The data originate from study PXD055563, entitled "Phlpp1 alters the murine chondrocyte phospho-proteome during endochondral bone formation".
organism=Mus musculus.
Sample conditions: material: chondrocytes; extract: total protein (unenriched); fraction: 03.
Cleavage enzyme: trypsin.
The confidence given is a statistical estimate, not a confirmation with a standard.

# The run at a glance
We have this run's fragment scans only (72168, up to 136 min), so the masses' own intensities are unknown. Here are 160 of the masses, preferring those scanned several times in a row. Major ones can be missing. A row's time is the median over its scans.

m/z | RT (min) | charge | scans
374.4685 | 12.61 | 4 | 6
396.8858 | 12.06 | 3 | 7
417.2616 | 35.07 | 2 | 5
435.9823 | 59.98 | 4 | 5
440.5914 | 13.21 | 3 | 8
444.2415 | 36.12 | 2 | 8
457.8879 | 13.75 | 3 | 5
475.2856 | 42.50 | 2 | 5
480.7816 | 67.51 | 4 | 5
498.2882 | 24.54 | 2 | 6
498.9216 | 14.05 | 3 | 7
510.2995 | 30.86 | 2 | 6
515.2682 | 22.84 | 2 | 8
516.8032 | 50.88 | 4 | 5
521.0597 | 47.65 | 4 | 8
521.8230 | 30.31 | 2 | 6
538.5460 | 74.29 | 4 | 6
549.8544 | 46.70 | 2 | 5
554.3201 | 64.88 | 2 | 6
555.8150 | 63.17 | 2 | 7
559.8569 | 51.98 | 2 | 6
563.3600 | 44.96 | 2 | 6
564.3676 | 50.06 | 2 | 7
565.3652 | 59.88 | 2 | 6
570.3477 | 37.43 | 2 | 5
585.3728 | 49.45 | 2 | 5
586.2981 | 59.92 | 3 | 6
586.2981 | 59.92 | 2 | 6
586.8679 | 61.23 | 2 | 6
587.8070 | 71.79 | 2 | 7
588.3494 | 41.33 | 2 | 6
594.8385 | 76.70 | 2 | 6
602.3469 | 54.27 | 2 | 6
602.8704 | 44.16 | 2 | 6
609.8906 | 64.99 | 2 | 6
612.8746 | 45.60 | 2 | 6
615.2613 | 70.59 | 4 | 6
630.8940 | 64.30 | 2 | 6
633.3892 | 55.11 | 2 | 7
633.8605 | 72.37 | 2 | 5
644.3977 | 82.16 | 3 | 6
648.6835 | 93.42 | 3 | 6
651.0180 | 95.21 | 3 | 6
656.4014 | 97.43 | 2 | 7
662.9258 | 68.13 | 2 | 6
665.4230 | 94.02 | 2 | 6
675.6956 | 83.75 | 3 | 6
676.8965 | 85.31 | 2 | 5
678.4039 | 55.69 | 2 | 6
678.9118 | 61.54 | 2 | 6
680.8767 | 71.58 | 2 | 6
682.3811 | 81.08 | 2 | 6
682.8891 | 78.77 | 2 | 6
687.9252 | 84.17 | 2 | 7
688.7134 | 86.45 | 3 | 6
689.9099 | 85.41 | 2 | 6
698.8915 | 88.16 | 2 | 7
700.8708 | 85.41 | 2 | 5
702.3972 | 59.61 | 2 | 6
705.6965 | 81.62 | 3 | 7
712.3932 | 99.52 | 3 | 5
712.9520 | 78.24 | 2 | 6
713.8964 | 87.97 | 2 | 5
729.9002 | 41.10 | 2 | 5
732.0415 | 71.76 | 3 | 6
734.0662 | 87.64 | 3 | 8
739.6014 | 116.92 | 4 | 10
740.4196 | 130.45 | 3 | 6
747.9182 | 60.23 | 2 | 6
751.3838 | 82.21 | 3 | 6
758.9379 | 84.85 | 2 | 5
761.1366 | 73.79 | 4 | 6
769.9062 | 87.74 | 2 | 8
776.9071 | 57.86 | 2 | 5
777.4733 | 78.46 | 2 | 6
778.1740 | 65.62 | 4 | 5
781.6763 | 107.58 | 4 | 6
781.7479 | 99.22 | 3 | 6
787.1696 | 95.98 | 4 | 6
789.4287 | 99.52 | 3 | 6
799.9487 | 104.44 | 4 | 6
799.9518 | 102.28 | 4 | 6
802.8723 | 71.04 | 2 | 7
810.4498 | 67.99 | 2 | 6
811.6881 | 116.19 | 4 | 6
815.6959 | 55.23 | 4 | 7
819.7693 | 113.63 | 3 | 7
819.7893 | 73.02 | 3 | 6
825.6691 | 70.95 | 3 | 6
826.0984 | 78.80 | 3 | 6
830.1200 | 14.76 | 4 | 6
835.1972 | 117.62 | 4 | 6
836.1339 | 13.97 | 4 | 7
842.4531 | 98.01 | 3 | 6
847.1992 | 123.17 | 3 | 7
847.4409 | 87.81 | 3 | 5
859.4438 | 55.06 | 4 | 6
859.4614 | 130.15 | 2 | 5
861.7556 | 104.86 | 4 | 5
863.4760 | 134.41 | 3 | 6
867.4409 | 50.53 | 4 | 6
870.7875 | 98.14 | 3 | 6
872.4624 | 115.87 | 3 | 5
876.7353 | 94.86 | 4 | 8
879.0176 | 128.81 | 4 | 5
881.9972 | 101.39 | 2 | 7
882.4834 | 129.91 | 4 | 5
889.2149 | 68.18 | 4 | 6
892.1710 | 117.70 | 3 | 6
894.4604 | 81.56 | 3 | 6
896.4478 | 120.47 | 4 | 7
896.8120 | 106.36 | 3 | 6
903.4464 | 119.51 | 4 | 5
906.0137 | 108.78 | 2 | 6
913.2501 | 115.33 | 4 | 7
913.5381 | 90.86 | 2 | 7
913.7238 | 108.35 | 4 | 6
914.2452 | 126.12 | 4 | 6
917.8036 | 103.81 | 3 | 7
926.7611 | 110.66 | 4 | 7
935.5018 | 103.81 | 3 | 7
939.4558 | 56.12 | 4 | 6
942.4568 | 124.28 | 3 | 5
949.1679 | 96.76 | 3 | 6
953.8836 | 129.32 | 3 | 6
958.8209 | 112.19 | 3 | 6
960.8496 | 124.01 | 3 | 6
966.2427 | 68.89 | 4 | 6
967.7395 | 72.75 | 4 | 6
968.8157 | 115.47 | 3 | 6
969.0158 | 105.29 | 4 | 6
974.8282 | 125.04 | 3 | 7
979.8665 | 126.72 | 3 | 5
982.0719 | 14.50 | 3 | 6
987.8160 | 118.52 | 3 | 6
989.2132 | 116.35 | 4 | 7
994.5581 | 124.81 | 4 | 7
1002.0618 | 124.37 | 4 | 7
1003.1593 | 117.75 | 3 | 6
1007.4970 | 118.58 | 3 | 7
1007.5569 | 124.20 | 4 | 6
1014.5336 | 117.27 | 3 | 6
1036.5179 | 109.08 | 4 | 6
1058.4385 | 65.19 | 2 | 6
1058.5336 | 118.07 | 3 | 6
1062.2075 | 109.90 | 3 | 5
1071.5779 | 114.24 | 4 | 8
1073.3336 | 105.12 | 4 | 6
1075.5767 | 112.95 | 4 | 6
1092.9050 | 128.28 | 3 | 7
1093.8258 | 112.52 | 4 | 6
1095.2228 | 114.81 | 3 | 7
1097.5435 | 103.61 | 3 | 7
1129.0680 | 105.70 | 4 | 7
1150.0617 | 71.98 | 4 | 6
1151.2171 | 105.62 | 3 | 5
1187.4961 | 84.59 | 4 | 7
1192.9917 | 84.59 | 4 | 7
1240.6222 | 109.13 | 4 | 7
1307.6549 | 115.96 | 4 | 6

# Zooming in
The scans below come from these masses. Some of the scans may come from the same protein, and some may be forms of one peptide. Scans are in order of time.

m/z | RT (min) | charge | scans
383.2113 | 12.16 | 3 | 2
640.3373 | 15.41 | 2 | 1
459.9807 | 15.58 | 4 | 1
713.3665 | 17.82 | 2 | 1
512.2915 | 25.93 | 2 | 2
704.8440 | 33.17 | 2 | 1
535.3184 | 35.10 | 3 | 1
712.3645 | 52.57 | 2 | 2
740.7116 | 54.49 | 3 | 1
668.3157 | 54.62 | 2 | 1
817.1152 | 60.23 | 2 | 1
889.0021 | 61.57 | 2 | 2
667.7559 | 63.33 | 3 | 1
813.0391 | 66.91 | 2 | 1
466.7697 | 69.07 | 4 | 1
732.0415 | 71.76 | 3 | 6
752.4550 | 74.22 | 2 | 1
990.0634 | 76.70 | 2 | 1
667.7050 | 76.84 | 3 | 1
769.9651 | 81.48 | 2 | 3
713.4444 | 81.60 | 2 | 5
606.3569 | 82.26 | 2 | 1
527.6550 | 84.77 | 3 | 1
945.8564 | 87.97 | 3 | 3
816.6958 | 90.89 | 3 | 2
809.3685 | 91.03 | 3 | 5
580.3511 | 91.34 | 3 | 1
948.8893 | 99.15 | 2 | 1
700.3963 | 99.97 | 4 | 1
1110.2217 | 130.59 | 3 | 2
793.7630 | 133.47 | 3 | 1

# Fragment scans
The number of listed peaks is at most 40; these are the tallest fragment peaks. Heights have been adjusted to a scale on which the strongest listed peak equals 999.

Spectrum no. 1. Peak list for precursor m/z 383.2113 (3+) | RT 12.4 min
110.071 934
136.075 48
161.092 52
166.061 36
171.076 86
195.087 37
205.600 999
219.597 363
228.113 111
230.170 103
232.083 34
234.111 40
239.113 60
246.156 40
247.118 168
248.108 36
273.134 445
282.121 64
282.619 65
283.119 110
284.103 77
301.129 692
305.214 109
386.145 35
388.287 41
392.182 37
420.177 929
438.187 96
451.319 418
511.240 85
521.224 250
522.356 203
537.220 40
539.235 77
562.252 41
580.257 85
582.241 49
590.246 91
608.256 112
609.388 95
Rank 1: HYHTSAK[TMTpro]
Reliability: high, 98%
Source protein: Ras-related protein Rab-21 (Rab21, P35282)
Assigned peaks:
110.071: imm. H
136.075: imm. Y
219.597: b3²⁺
239.113: internal HT
273.134: a2
283.119: b2-H2O
301.129: b2
305.214: intact tag
420.177: b3-H2O
438.187: b3
451.319: y1
511.240: a4
521.224: b4-H2O
522.356: y2
539.235: b4
608.256: b5-H2O
609.388: y3

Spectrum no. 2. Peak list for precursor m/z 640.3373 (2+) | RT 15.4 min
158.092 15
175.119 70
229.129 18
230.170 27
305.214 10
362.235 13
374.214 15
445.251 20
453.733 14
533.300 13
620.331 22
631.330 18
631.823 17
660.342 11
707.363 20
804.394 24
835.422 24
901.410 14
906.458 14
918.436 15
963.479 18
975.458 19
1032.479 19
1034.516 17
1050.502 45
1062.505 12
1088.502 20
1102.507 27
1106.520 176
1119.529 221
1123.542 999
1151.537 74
Rank 1: [TMTpro]-GNGSSQAGAAR
Reliability: high, 99%
Source protein: Ras-related protein Rab-21 (Rab21, P35282)
Assigned peaks:
158.092: y1-NH3
175.119: y1
229.129: y2-NH3
305.214: intact tag
362.235: b1
374.214: y4
445.251: y5
533.300: b3
620.331: b4
631.330: p-H2O²⁺
631.823: p-NH3²⁺
660.342: y7
707.363: b5
804.394: y9
835.422: b6
901.410: y10-NH3
906.458: b7
918.436: y10
963.479: b8
1034.516: b9

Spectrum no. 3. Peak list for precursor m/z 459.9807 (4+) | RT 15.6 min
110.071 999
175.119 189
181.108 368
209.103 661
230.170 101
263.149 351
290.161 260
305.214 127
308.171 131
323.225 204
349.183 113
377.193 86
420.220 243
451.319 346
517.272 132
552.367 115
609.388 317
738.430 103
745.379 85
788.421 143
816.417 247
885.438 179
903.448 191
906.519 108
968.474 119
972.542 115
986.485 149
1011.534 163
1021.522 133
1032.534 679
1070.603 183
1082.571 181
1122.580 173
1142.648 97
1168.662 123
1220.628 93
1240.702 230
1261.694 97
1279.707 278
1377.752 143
Rank 1: [TMTpro]-HDTSASTQSTPASSR
Reliability: high, 99%
Source protein: Spectrin beta chain, non-erythrocytic 1 (Sptbn1, Q62261)
Assigned peaks:
110.071: imm. H
175.119: y1
305.214: intact tag
349.183: y3
420.220: y4
517.272: y5
745.379: b4
788.421: a5
816.417: b5
885.438: b6-H2O
903.448: b6
986.485: b7-H2O

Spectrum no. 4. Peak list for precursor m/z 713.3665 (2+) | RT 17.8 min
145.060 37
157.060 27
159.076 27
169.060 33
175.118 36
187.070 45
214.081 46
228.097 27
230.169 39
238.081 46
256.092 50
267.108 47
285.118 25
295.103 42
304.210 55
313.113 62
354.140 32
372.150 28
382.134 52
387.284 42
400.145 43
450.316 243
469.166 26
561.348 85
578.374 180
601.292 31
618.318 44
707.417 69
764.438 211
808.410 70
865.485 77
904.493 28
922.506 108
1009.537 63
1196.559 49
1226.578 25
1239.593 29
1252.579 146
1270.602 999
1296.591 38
Rank 1: [TMTpro]-GGSSSQPSTSAR
Reliability: low, 60%
Other candidates: another sequence or form, low, 40%
Source protein: E3 ubiquitin-protein ligase UHRF2 (Uhrf2, Q7TMI3), if the peptide is right
Assigned peaks:
175.118: y1
601.292: y6-NH3
618.318: y6
808.410: b6

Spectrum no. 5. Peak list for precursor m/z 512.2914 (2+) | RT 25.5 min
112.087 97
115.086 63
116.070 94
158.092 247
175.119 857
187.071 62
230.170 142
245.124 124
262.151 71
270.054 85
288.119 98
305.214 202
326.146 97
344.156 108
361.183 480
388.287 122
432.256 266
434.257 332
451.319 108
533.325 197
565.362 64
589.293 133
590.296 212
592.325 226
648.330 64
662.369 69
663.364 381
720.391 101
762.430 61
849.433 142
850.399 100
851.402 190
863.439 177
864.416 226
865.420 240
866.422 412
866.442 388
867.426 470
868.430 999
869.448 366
Rank 1: [TMTpro]-ASEAVSR
Reliability: high, 99%
Source protein: WW domain-containing oxidoreductase (Wwox, Q91WL8)
Assigned peaks:
112.087: imm. R-NH3
158.092: y1-NH3
175.119: y1
245.124: y2-NH3
262.151: y2
288.119: internal SEA
305.214: intact tag
432.256: y4
592.325: b3
648.330: y6
663.364: b4
762.430: b5

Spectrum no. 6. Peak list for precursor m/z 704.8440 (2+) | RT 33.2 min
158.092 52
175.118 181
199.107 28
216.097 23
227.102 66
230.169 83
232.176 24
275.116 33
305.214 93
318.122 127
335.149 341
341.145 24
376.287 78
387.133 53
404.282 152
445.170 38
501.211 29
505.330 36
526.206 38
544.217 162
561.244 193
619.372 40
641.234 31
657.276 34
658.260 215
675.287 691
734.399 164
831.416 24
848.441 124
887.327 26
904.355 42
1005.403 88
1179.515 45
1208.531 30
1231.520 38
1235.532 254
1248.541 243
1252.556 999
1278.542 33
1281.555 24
Rank 1: [TMTpro]-VTNDNPEC[Carbamidomethyl]R
Reliability: high, 99%
Source protein: CCN family member 1 (Ccn1, P18406)
Assigned peaks:
158.092: y1-NH3
175.118: y1
199.107: internal PE-CO
216.097: internal TN
227.102: internal PE
305.214: intact tag
318.122: y2-NH3
335.149: y2
341.145: internal NPE
376.287: a1
387.133: internal PEC[Carbamidomethyl]
404.282: b1
445.170: internal TNDN
505.330: b2
544.217: y4-NH3
561.244: y4
619.372: b3
657.276: y5-H2O
658.260: y5-NH3
675.287: y5
734.399: b4
831.416: b5-NH3
848.441: b5
887.327: y7-NH3
904.355: y7
1005.403: y8

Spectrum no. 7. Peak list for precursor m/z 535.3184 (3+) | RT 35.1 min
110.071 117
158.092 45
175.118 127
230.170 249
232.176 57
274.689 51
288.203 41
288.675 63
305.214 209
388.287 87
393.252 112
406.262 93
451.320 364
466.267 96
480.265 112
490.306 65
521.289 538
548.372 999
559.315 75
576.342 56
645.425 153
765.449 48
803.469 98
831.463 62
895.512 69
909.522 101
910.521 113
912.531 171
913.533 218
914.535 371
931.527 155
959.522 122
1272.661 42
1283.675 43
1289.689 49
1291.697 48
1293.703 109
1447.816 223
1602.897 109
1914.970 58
Rank 1: [TMTpro]-RDPSAQPPK[TMTpro]
Reliability: high, 99%
Source protein: Zinc finger CCCH domain-containing protein 18 (Zc3h18, Q0P678)
Assigned peaks:
274.689: y2²⁺
288.675: b2²⁺
305.214: intact tag
451.320: y1
480.265: b6²⁺
548.372: y2
559.315: b2-NH3
576.342: b2
645.425: y3
803.469: a5
831.463: b5
913.533: y6-H2O
931.527: a6
959.522: b6

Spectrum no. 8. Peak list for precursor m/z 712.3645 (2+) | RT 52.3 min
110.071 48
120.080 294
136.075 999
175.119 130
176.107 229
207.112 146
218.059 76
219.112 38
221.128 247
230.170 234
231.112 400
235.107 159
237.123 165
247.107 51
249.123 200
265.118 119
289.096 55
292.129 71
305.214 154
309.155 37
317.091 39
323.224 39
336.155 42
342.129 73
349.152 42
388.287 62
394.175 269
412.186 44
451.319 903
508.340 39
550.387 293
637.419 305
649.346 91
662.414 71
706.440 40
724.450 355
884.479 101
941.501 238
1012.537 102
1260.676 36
Rank 1: FTYAGC[Carbamidomethyl]SSVK[TMTpro]
Reliability: high, 99%
Source protein: CCN family member 1 (Ccn1, P18406)
Assigned peaks:
120.080: imm. F
136.075: imm. Y
207.112: internal YA-CO
218.059: internal GC[Carbamidomethyl]
221.128: a2
231.112: b2-H2O
235.107: internal YA
237.123: internal TY-CO
247.107: internal TY-H2O
249.123: b2
265.118: internal TY
289.096: internal AGC[Carbamidomethyl]
292.129: internal YAG
305.214: intact tag
336.155: internal TYA
394.175: b3-H2O
412.186: b3
451.319: y1
550.387: y2
637.419: y3
706.440: y4-H2O
724.450: y4
884.479: y5
941.501: y6
1012.537: y7

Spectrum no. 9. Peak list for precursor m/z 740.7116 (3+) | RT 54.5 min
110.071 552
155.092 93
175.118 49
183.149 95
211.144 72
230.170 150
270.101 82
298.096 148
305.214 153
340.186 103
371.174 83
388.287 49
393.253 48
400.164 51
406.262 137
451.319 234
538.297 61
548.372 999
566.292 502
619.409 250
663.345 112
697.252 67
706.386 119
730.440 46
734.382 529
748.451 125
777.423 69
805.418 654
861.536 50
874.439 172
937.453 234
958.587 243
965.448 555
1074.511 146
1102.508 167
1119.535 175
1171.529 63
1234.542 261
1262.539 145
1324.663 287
Rank 1: [TMTpro]-TC[Carbamidomethyl]PAAC[Carbamidomethyl]HC[Carbamidomethyl]PLEAPK[TMTpro]
Reliability: high, 99%
Source protein: CCN family member 1 (Ccn1, P18406)
Assigned peaks:
110.071: imm. H
183.149: internal PL-CO
211.144: internal PL
270.101: internal C[Carbamidomethyl]H-CO
298.096: internal C[Carbamidomethyl]H
305.214: intact tag
340.186: internal PLE
371.174: internal C[Carbamidomethyl]PL
400.164: internal C[Carbamidomethyl]PAA
406.262: b1
451.319: y1
538.297: a2
548.372: y2
566.292: b2
619.409: y3
663.345: b3
697.252: internal PAAC[Carbamidomethyl]HC[Carbamidomethyl]
706.386: a4
730.440: y4-H2O
734.382: b4
748.451: y4
777.423: a5
805.418: b5
861.536: y5
937.453: a6
958.587: y6
965.448: b6
1074.511: a7
1102.508: b7
1234.542: a8
1262.539: b8

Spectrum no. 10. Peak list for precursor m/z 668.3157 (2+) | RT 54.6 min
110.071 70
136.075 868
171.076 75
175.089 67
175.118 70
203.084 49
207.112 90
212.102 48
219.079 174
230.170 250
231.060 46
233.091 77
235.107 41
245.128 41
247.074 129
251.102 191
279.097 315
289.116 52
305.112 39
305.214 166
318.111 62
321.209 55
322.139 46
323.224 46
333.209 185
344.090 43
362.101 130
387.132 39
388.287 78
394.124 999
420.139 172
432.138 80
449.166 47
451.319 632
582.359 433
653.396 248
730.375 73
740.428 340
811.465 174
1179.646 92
Rank 1: YDDMASAMK[TMTpro]
Reliability: high, 99%
Source protein: 14-3-3 protein eta (Ywhah, P68510)
Assigned peaks:
136.075: imm. Y
175.089: internal MA-CO
203.084: internal MA
219.079: internal DM-CO
231.060: internal DD
247.074: internal DM
251.102: a2
279.097: b2
305.214: intact tag
318.111: internal DMA
362.101: internal DDM
394.124: b3
451.319: y1
582.359: y2
653.396: y3
740.428: y4
811.465: y5

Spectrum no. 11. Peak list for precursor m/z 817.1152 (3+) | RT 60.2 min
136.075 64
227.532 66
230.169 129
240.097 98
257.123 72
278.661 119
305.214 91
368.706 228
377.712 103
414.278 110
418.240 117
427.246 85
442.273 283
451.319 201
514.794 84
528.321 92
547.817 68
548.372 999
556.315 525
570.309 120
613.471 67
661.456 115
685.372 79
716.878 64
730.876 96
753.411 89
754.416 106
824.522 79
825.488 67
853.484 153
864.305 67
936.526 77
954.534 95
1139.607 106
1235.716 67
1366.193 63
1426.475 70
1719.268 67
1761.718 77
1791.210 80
Rank 1: [TMTpro]-HNPTVTGQQEQTYLPK[TMTpro]
Reliability: high, 99%
Source protein: La-related protein 4 (Larp4, Q8BWW4)
Assigned peaks:
136.075: imm. Y
257.123: internal QQ
278.661: b2²⁺
305.214: intact tag
368.706: b4-H2O²⁺
377.712: b4²⁺
414.278: a1
418.240: b5-H2O²⁺
427.246: b5²⁺
442.273: b1
451.319: y1
528.321: a2
548.372: y2
556.315: b2
570.309: b8²⁺
661.456: y3
754.416: b4
824.522: y4
825.488: a5
853.484: b5
936.526: b6-H2O
954.534: b6
1139.607: b8

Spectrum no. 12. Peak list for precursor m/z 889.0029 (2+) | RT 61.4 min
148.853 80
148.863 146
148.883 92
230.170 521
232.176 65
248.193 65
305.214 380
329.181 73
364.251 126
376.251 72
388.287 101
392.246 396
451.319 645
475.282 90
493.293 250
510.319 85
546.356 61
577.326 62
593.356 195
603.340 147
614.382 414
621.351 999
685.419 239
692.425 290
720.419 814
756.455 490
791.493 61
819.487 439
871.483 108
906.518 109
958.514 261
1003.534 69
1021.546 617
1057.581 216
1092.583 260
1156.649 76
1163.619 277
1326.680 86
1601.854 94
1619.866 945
Rank 1: [TMTpro]-STQVVSDAAYK[TMTpro]
Reliability: high, 99%
Source protein: LIM zinc-binding domain-containing Nebulette (Nebl, Q9DC07)
Assigned peaks:
305.214: intact tag
329.181: internal TQV
364.251: a1
392.246: b1
451.319: y1
475.282: b2-H2O
493.293: b2
593.356: a3
603.340: b3-H2O
614.382: y2
621.351: b3
685.419: y3
692.425: a4
720.419: b4
756.455: y4
791.493: a5
819.487: b5
871.483: y5
906.518: b6
958.514: y6
1003.534: b7-H2O
1021.546: b7
1057.581: y7
1092.583: b8
1156.649: y8
1163.619: b9
1326.680: b10

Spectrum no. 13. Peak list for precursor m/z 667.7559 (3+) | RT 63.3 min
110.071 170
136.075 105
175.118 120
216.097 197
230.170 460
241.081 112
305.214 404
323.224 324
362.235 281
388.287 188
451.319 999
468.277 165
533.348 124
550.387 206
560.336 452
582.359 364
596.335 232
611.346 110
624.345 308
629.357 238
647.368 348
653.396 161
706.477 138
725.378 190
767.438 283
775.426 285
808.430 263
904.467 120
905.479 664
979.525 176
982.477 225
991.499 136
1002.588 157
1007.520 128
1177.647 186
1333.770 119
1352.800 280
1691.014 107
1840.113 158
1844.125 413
Rank 1: [TMTpro]-K[TMTpro]TLNTEGVVK[TMTpro]
Reliability: high, 99%
Source protein: Coagulation factor XIII A chain (F13a1, Q8BH61)
Assigned peaks:
305.214: intact tag
451.319: y1
533.348: b4²⁺
550.387: y2
706.477: y4
1352.800: b7
Probable co-eluting peptide: [TMTpro]-GPTSQESQLNAMK[TMTpro] [z=3] - b3 560.336, y2 582.359, b4 647.368, y3 653.396, y4 767.438, b5 775.426, b6 904.467, b7 991.499

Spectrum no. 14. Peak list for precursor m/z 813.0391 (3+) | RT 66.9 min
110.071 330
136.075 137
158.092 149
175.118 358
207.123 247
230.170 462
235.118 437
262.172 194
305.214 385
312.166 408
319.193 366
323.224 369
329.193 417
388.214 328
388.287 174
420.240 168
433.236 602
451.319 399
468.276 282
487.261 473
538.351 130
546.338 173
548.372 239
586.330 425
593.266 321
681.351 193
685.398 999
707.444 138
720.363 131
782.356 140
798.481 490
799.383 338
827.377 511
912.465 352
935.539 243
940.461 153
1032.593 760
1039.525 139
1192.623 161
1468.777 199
Rank 1: not identified

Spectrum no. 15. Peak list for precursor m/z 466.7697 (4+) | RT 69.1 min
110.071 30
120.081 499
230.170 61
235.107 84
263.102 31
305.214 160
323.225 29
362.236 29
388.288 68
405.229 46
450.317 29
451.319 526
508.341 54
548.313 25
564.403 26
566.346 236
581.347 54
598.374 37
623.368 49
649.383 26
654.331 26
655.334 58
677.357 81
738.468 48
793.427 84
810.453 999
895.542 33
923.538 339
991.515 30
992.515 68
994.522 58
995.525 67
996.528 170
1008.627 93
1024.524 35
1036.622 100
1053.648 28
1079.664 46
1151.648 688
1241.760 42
Rank 1: [TMTpro]-HRPDLIDFDK[TMTpro]
Reliability: high, 99%
Source protein: Spectrin beta chain, non-erythrocytic 1 (Sptbn1, Q62261) (or a close relative)
Assigned peaks:
110.071: imm. H
120.081: imm. F
235.107: internal DF-CO
263.102: internal DF
305.214: intact tag
451.319: y1
566.346: y2
581.347: b2-NH3
598.374: b2
793.427: b4-NH3
810.453: b4
895.542: a5
923.538: b5
1008.627: a6
1036.622: b6
1151.648: b7

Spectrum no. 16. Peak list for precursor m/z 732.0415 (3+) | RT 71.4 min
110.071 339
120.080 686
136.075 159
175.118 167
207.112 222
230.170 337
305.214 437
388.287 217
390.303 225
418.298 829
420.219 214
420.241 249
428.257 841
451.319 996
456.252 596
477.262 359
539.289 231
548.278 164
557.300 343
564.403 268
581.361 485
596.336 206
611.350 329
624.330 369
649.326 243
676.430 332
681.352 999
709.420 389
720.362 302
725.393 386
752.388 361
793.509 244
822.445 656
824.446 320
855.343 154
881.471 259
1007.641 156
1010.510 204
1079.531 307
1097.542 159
Rank 1: [TMTpro]-IYQN[Deamidated]GESFQPNC[Carbamidomethyl]K[TMTpro]
Reliability: high, 99%
Source protein: CCN family member 1 (Ccn1, P18406)
Assigned peaks:
120.080: imm. F
136.075: imm. Y
305.214: intact tag
390.303: a1
418.298: b1
451.319: y1
581.361: b2
611.350: y2
709.420: b3
725.393: y3
822.445: y4
824.446: b4
881.471: b5
1010.510: b6
1079.531: b7-H2O
1097.542: b7

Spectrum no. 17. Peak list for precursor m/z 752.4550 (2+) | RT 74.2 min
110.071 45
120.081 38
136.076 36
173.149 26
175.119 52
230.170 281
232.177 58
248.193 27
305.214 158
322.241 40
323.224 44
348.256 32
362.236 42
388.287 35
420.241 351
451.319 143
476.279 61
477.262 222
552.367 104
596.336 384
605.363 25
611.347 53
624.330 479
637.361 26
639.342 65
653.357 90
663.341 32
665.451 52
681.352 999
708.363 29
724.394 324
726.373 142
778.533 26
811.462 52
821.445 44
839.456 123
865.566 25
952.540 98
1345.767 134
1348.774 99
Rank 1: [TMTpro]-GNYSLITK[TMTpro]
Reliability: high, 99%
Source protein: Zinc finger CCCH domain-containing protein 18 (Zc3h18, Q0P678)
Assigned peaks:
136.076: imm. Y
305.214: intact tag
362.236: b1
451.319: y1
476.279: b2
552.367: y2
611.347: a3
639.342: b3
665.451: y3
708.363: b4-H2O
726.373: b4
778.533: y4
811.462: a5
821.445: b5-H2O
839.456: b5
865.566: y5
952.540: b6

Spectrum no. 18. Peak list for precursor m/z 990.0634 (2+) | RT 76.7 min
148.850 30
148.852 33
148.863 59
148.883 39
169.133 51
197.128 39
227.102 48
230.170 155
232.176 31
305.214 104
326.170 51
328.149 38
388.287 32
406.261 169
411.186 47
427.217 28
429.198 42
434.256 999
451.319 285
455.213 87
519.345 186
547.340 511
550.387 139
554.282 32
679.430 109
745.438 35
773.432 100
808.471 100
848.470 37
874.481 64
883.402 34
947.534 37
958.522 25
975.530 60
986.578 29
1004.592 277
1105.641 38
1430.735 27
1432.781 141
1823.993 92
Rank 1: [TMTpro]-EIPETTPVEEVK[TMTpro]
Reliability: high, 99%
Source protein: La-related protein 4 (Larp4, Q8BWW4)
Assigned peaks:
169.133: internal PV-CO
197.128: internal PV
227.102: internal PE
305.214: intact tag
326.170: internal PVE
328.149: internal PET
406.261: a1
427.217: internal TPVE
429.198: internal PETT
434.256: b1
451.319: y1
455.213: internal PVEE
519.345: a2
547.340: b2
550.387: y2
554.282: internal PVEEV
679.430: y3
745.438: a4
773.432: b4
808.471: y4
874.481: b5
947.534: a6
975.530: b6
986.578: y6-H2O
1004.592: y6
1105.641: y7
1432.781: y10

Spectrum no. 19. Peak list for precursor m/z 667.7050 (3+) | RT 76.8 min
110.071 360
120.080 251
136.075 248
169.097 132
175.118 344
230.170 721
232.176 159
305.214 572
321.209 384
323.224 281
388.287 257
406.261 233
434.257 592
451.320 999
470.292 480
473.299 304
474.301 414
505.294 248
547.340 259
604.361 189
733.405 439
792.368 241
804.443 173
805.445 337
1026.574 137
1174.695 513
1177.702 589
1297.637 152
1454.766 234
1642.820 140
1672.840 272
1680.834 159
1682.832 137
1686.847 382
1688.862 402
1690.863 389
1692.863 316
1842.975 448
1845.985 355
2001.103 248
Rank 1: [TMTpro]-EIPETTPVEEVK[TMTpro] with a sodium ion in place of a proton (+21.982 Da) (unlocalised)
Reliability: low, 40%
Other candidates: another sequence or form, low, 60%
Source protein: La-related protein 4 (Larp4, Q8BWW4), if the peptide is right
Assigned peaks:
305.214: intact tag
406.261: a1
434.257: b1
451.320: y1
547.340: b2
1026.574: y6
1454.766: y10
2001.103: p

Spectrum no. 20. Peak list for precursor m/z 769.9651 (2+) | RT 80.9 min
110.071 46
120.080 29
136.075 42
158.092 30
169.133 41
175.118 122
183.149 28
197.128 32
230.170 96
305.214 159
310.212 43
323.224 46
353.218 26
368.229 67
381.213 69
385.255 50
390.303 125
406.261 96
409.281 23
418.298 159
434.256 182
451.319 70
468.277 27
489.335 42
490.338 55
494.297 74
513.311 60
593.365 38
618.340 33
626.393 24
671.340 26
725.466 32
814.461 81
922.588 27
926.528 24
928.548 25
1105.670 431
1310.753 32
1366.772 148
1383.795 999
Rank 1: [TMTpro]-EPSPVLVQPLR
Reliability: high, 99%
Source protein: La-related protein 4 (Larp4, Q8BWW4)
Assigned peaks:
158.092: y1-NH3
175.118: y1
305.214: intact tag
310.212: internal PVL
368.229: y3-NH3
381.213: internal PSPV
385.255: y3
406.261: a1
409.281: internal PVLV
434.256: b1
494.297: internal PSPVL
513.311: y4
593.365: internal PSPVLV
618.340: b3
725.466: y6
814.461: b5
1105.670: y10

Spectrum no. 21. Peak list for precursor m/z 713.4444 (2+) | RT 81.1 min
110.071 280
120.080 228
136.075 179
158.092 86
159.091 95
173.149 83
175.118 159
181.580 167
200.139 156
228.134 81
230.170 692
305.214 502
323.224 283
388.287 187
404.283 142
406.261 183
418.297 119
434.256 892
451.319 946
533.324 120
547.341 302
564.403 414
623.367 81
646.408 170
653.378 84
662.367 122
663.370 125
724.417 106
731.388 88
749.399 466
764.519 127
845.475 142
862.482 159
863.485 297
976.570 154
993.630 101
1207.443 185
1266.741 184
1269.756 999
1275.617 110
Rank 1: [TMTpro]-EVESLIK[TMTpro]
Reliability: medium, 80%
Other candidates: [TMTpro]-EVESILK[TMTpro], very low, 5%; another sequence or form, very low, 15%
Leucine and isoleucine cannot be told apart here.
Source protein: a variant or close relative of Spectrin beta chain, non-erythrocytic 1 (Sptbn1, Q62261)
Assigned peaks (first sequence):
305.214: intact tag
406.261: a1
434.256: b1
451.319: y1
533.324: b2
564.403: y2
662.367: b3
731.388: b4-H2O
749.399: b4
764.519: y4
862.482: b5

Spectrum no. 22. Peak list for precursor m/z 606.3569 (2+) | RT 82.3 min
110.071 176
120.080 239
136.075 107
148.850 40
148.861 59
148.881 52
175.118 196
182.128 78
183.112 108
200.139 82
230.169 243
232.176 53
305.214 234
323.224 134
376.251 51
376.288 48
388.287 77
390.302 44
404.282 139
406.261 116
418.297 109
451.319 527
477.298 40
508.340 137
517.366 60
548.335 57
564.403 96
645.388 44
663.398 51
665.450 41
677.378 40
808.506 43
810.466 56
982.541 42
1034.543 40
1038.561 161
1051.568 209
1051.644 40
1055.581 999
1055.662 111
Rank 1: [TMTpro]-ASLSFLNR
Reliability: fairly high, 90%
Source protein: Palmitoyl-protein thioesterase ABHD10, mitochondrial (Abhd10, Q6PE15)
Assigned peaks:
120.080: imm. F
175.118: y1
305.214: intact tag
376.251: b1
645.388: b4-H2O
663.398: b4
810.466: b5

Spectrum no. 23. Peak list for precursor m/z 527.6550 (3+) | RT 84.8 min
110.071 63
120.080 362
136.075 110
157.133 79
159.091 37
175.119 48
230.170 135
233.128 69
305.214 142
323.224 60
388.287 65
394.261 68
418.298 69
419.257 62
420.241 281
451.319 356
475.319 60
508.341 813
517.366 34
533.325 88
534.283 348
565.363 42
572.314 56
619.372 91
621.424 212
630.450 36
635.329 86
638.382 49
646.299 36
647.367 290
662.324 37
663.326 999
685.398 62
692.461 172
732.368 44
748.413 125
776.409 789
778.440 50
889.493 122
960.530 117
Rank 1: [TMTpro]-N[Deamidated]NELIAIGK[TMTpro]
Reliability: low, 60%
Other candidates: [TMTpro]-NN[Deamidated]ELIAIGK[TMTpro], very low, 35%
Too few site-determining ions to place the modification firmly.
Source protein: CCN family member 1 (Ccn1, P18406)
Assigned peaks (first sequence):
305.214: intact tag
420.241: b1
451.319: y1
508.341: y2
534.283: b2
621.424: y3
635.329: a3
646.299: b3-NH3
663.326: b3
692.461: y4
748.413: a4
776.409: b4
889.493: b5
960.530: b6

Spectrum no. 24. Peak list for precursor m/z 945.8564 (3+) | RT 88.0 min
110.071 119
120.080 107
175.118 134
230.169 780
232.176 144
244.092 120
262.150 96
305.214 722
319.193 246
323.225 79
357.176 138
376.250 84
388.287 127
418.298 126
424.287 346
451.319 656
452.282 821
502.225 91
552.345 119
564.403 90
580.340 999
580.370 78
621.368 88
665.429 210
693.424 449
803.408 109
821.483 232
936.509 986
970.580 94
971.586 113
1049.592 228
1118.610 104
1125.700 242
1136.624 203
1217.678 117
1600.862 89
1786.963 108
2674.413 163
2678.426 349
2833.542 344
Rank 1: [TMTpro]-FQIQDISVETEDNK[TMTpro]EK[TMTpro]
Reliability: high, 99%
Source protein: Spectrin beta chain, non-erythrocytic 1 (Sptbn1, Q62261)
Assigned peaks:
120.080: imm. F
244.092: internal QD
305.214: intact tag
357.176: internal IQD
424.287: a1
451.319: y1
452.282: b1
552.345: a2
580.340: b2
621.368: y5²⁺
665.429: a3
693.424: b3
821.483: b4
936.509: b5
1049.592: b6
1118.610: b7-H2O
1136.624: b7
1217.678: b8-H2O
1600.862: y8
1786.963: y10

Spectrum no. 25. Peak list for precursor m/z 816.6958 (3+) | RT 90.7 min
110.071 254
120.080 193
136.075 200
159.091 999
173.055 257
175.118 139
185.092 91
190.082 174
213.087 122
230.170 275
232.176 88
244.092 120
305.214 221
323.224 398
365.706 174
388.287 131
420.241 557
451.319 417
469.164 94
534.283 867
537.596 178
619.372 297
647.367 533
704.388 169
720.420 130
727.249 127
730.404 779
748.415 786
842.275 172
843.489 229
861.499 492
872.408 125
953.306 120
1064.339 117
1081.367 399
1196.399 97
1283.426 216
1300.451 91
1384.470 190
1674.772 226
Rank 1: [TMTpro]-DNLTLWTSDQQDEEAGEGN, carrying a sodium ion in place of a proton (+21.982 Da) at an undetermined site
Reliability: fairly high, 90%
Source protein: 14-3-3 protein eta (Ywhah, P68510)
Assigned peaks:
159.091: imm. W
173.055: y2-NH3
190.082: y2
244.092: internal DQ
305.214: intact tag
420.241: b1
469.164: y5
534.283: b2
619.372: a3
647.367: b3
720.420: a4
727.249: y7
730.404: b4-H2O
748.415: b4
842.275: y8
843.489: b5-H2O
861.499: b5
953.306: y9-NH3
1081.367: y10-NH3
1196.399: y11-NH3
1283.426: y12-NH3
1300.451: y12
1384.470: y13-NH3

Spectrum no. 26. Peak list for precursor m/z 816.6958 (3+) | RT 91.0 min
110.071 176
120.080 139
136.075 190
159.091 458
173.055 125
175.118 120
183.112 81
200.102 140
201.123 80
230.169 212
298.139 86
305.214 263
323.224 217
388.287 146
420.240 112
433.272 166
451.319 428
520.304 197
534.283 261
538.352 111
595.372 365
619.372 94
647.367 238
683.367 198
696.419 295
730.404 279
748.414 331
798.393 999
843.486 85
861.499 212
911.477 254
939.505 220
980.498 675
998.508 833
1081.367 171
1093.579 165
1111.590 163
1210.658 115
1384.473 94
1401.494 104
Rank 1: [TMTpro]-DNLTLWTSDQQDEEAGEGN with a sodium ion in place of a proton (+21.982 Da); the site is not settled
Reliability: low, 40%
Other candidates: another sequence or form, low, 60%
Source protein: 14-3-3 protein eta (Ywhah, P68510), if the peptide is right
Assigned peaks:
159.091: imm. W
173.055: y2-NH3
305.214: intact tag
420.240: b1
534.283: b2
619.372: a3
647.367: b3
730.404: b4-H2O
748.414: b4
843.486: b5-H2O
861.499: b5
1081.367: y10-NH3
1384.473: y13-NH3
1401.494: y13

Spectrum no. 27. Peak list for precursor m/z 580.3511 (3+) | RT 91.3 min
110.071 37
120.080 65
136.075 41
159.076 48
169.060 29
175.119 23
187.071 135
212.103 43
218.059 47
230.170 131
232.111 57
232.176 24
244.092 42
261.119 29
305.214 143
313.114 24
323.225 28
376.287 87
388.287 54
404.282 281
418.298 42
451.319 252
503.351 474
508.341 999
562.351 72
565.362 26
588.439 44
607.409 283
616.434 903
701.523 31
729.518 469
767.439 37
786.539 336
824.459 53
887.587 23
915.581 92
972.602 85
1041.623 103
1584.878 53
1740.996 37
Rank 1: [TMTpro]-VVLLGEGC[Carbamidomethyl]VGK[TMTpro]
Reliability: high, 99%
Source protein: Ras-related protein Rab-21 (Rab21, P35282)
Assigned peaks:
159.076: internal GE-CO
169.060: internal GE-H2O
187.071: internal GE
218.059: internal GC[Carbamidomethyl]
244.092: internal GEG
305.214: intact tag
376.287: a1
404.282: b1
451.319: y1
503.351: b2
508.341: y2
588.439: a3
607.409: y3
616.434: b3
701.523: a4
729.518: b4
767.439: y4
786.539: b5
824.459: y5
887.587: a6
915.581: b6
972.602: b7

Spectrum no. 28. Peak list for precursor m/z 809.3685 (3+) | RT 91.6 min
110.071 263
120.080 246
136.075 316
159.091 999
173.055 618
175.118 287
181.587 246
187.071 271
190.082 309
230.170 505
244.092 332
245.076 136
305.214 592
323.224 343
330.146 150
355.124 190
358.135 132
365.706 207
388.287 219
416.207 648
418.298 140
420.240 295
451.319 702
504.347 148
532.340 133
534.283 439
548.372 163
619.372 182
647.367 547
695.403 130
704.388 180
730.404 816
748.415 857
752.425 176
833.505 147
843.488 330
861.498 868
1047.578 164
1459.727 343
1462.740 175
Against scan 25, this peptide measures about 21.98 Da lighter. Recurring here: scan 25's b1, b2, b3, b4, b5 and y2.
Rank 1: [TMTpro]-DNLTLWTSDQQDEEAGEGN
Reliability: fairly high, 90%
Source protein: 14-3-3 protein eta (Ywhah, P68510)
Assigned peaks:
159.091: imm. W
173.055: y2-NH3
187.071: internal GE
190.082: y2
244.092: internal DQ
245.076: internal DE
305.214: intact tag
358.135: y4-H2O
420.240: b1
534.283: b2
619.372: a3
647.367: b3
730.404: b4-H2O
748.415: b4
833.505: a5
843.488: b5-H2O
861.498: b5
1047.578: b6

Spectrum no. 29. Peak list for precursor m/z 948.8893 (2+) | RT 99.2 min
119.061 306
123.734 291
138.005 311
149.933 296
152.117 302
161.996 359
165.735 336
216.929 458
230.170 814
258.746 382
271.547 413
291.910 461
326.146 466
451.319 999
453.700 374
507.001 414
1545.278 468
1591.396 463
Rank 1: unassigned

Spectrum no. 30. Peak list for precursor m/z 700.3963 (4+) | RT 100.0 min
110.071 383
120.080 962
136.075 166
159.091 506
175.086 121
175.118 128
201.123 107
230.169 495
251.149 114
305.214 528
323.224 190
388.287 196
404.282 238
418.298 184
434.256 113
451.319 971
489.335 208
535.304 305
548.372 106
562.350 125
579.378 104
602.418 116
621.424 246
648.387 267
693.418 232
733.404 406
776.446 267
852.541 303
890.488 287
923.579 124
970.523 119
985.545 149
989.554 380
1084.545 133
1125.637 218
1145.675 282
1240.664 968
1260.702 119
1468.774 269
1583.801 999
Rank 1: [TMTpro]-ETLQNVWIHLDGPGVMRPK[TMTpro]
Reliability: high, 99%
Source protein: Coagulation factor XIII A chain (F13a1, Q8BH61)
Assigned peaks:
110.071: imm. H
159.091: imm. W
305.214: intact tag
434.256: b1
451.319: y1
535.304: b2
548.372: y2
648.387: b3
776.446: b4
890.488: b5
989.554: b6
1145.675: y8
1260.702: y9

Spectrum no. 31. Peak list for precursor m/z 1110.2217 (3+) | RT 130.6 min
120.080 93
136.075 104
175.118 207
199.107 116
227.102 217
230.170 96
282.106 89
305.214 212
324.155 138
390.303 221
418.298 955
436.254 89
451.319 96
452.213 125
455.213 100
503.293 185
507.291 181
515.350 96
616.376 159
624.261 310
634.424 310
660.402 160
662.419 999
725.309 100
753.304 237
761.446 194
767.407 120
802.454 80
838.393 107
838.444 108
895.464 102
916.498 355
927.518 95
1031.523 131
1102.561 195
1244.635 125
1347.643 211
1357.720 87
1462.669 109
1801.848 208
Rank 1: [TMTpro]-LPFPPEQGDELPELDNMADNWLGSIAR
Reliability: high, 99%
Source protein: Conserved oligomeric Golgi complex subunit 7 (Cog7, Q3UM29)
Assigned peaks:
120.080: imm. F
175.118: y1
199.107: internal PE-CO
227.102: internal PE
305.214: intact tag
324.155: internal PPE
390.303: a1
418.298: b1
452.213: internal PPEQ
455.213: internal DELP
503.293: y5
515.350: b2
616.376: y6
624.261: internal PPEQGD
634.424: a3
662.419: b3
802.454: y7
916.498: y8
1031.523: y9
1102.561: y10
1347.643: y12
1462.669: y13
1801.848: y16

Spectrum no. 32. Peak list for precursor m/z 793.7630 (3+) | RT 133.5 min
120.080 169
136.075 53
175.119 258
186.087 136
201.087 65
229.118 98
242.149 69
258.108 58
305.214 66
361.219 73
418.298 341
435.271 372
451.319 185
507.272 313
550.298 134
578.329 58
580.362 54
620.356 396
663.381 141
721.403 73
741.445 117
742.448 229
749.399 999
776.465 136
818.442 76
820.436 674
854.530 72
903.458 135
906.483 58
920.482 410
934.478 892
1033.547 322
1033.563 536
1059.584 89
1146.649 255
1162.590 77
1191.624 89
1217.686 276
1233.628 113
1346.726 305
Rank 1: [TMTpro]-SDLEANVEALIQEIDFLR
Reliability: high, 99%
Assigned peaks:
120.080: imm. F
175.119: y1
186.087: internal AN
201.087: internal EA
229.118: internal DL
242.149: internal IQ
258.108: internal QE
305.214: intact tag
435.271: y3
507.272: b2
550.298: y4
620.356: b3
663.381: y5
721.403: a4
749.399: b4
820.436: b5
903.458: y7-NH3
906.483: a6
920.482: y7
934.478: b6
1033.547: b7
1033.563: y8
1146.649: y9
1162.590: b8
1217.686: y10
1233.628: b9

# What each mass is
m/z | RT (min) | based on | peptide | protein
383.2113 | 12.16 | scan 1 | HYHTSAK[TMTpro] | Rab21
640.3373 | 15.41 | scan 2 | [TMTpro]-GNGSSQAGAAR | Rab21
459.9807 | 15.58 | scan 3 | [TMTpro]-HDTSASTQSTPASSR | Sptbn1
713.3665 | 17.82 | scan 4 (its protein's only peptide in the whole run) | [TMTpro]-GGSSSQPSTSAR (uncertain) | Uhrf2, if the peptide is right (rests on one peptide)
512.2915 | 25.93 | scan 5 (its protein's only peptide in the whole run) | [TMTpro]-ASEAVSR | Wwox (rests on one peptide)
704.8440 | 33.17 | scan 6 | [TMTpro]-VTNDNPEC[Carbamidomethyl]R | Ccn1
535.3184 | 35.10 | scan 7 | [TMTpro]-RDPSAQPPK[TMTpro] | Zc3h18
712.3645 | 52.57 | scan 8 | FTYAGC[Carbamidomethyl]SSVK[TMTpro] | Ccn1
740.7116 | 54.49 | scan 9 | [TMTpro]-TC[Carbamidomethyl]PAAC[Carbamidomethyl]HC[Carbamidomethyl]PLEAPK[TMTpro] | Ccn1
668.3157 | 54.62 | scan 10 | YDDMASAMK[TMTpro] | Ywhah
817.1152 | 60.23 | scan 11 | [TMTpro]-HNPTVTGQQEQTYLPK[TMTpro] | Larp4
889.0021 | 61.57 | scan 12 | [TMTpro]-STQVVSDAAYK[TMTpro] | Nebl
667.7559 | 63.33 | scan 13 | [TMTpro]-K[TMTpro]TLNTEGVVK[TMTpro] | F13a1
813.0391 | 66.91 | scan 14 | unknown | -
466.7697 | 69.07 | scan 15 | [TMTpro]-HRPDLIDFDK[TMTpro] | Sptbn1 (or a close relative)
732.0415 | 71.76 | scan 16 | [TMTpro]-IYQN[Deamidated]GESFQPNC[Carbamidomethyl]K[TMTpro] | Ccn1
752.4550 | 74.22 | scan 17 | [TMTpro]-GNYSLITK[TMTpro] | Zc3h18
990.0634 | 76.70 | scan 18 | [TMTpro]-EIPETTPVEEVK[TMTpro] | Larp4
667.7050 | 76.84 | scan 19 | [TMTpro]-EIPETTPVEEVK[TMTpro] + a sodium ion in place of a proton (+21.982 Da) (site open) (only a guess) | Larp4, if the peptide is right
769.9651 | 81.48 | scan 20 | [TMTpro]-EPSPVLVQPLR | Larp4
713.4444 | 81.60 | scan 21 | [TMTpro]-EVESLIK[TMTpro] (I or L uncertain) | a variant or close relative of Sptbn1
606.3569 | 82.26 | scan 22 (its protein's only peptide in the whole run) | [TMTpro]-ASLSFLNR | Abhd10 (rests on one peptide)
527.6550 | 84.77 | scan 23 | [TMTpro]-N[Deamidated]NELIAIGK[TMTpro] (site uncertain) | Ccn1
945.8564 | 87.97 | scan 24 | [TMTpro]-FQIQDISVETEDNK[TMTpro]EK[TMTpro] | Sptbn1
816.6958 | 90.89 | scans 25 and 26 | [TMTpro]-DNLTLWTSDQQDEEAGEGN and a sodium ion in place of a proton (+21.982 Da), position not fixed by the fragments | Ywhah
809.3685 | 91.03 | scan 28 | [TMTpro]-DNLTLWTSDQQDEEAGEGN | Ywhah
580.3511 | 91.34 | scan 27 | [TMTpro]-VVLLGEGC[Carbamidomethyl]VGK[TMTpro] | Rab21
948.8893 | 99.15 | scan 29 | unknown | -
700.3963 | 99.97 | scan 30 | [TMTpro]-ETLQNVWIHLDGPGVMRPK[TMTpro] | F13a1
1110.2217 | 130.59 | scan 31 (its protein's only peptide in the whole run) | [TMTpro]-LPFPPEQGDELPELDNMADNWLGSIAR | Cog7 (rests on one peptide)
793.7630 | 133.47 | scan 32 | [TMTpro]-SDLEANVEALIQEIDFLR | -

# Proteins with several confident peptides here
- Scans 1, 2 and 27: 3 peptides of Ras-related protein Rab-21 (Rab21, P35282). These scans cover residues 20-30, 156-162 and 190-200 of its 222 residues.
- Scans 3, 15, 21 and 24: 4 peptides of Spectrin beta chain, non-erythrocytic 1 (Sptbn1, Q62261) or of its close relatives.
- Scans 6, 8, 9, 16 and 23: 5 peptides of CCN family member 1 (Ccn1, P18406). These scans cover residues 25-38, 106-118, 191-199, 249-257 and 296-305 of its 379 residues.
- Scans 7 and 17: 2 peptides of Zinc finger CCCH domain-containing protein 18 (Zc3h18, Q0P678). These scans cover residues 245-252 and 768-776 of its 948 residues.
- Scans 10, 25 and 28: 2 peptides of 14-3-3 protein eta (Ywhah, P68510). These scans cover residues 20-28 and 228-246 of its 246 residues. Scan 26 may belong here too.
- Scans 11, 18 and 20: 3 peptides of La-related protein 4 (Larp4, Q8BWW4). These scans cover residues 201-212, 408-423 and 624-634 of its 719 residues. Scan 19 may belong here too.
- Scans 13 and 30: 2 peptides of Coagulation factor XIII A chain (F13a1, Q8BH61). These scans cover residues 505-514 and 659-677 of its 732 residues.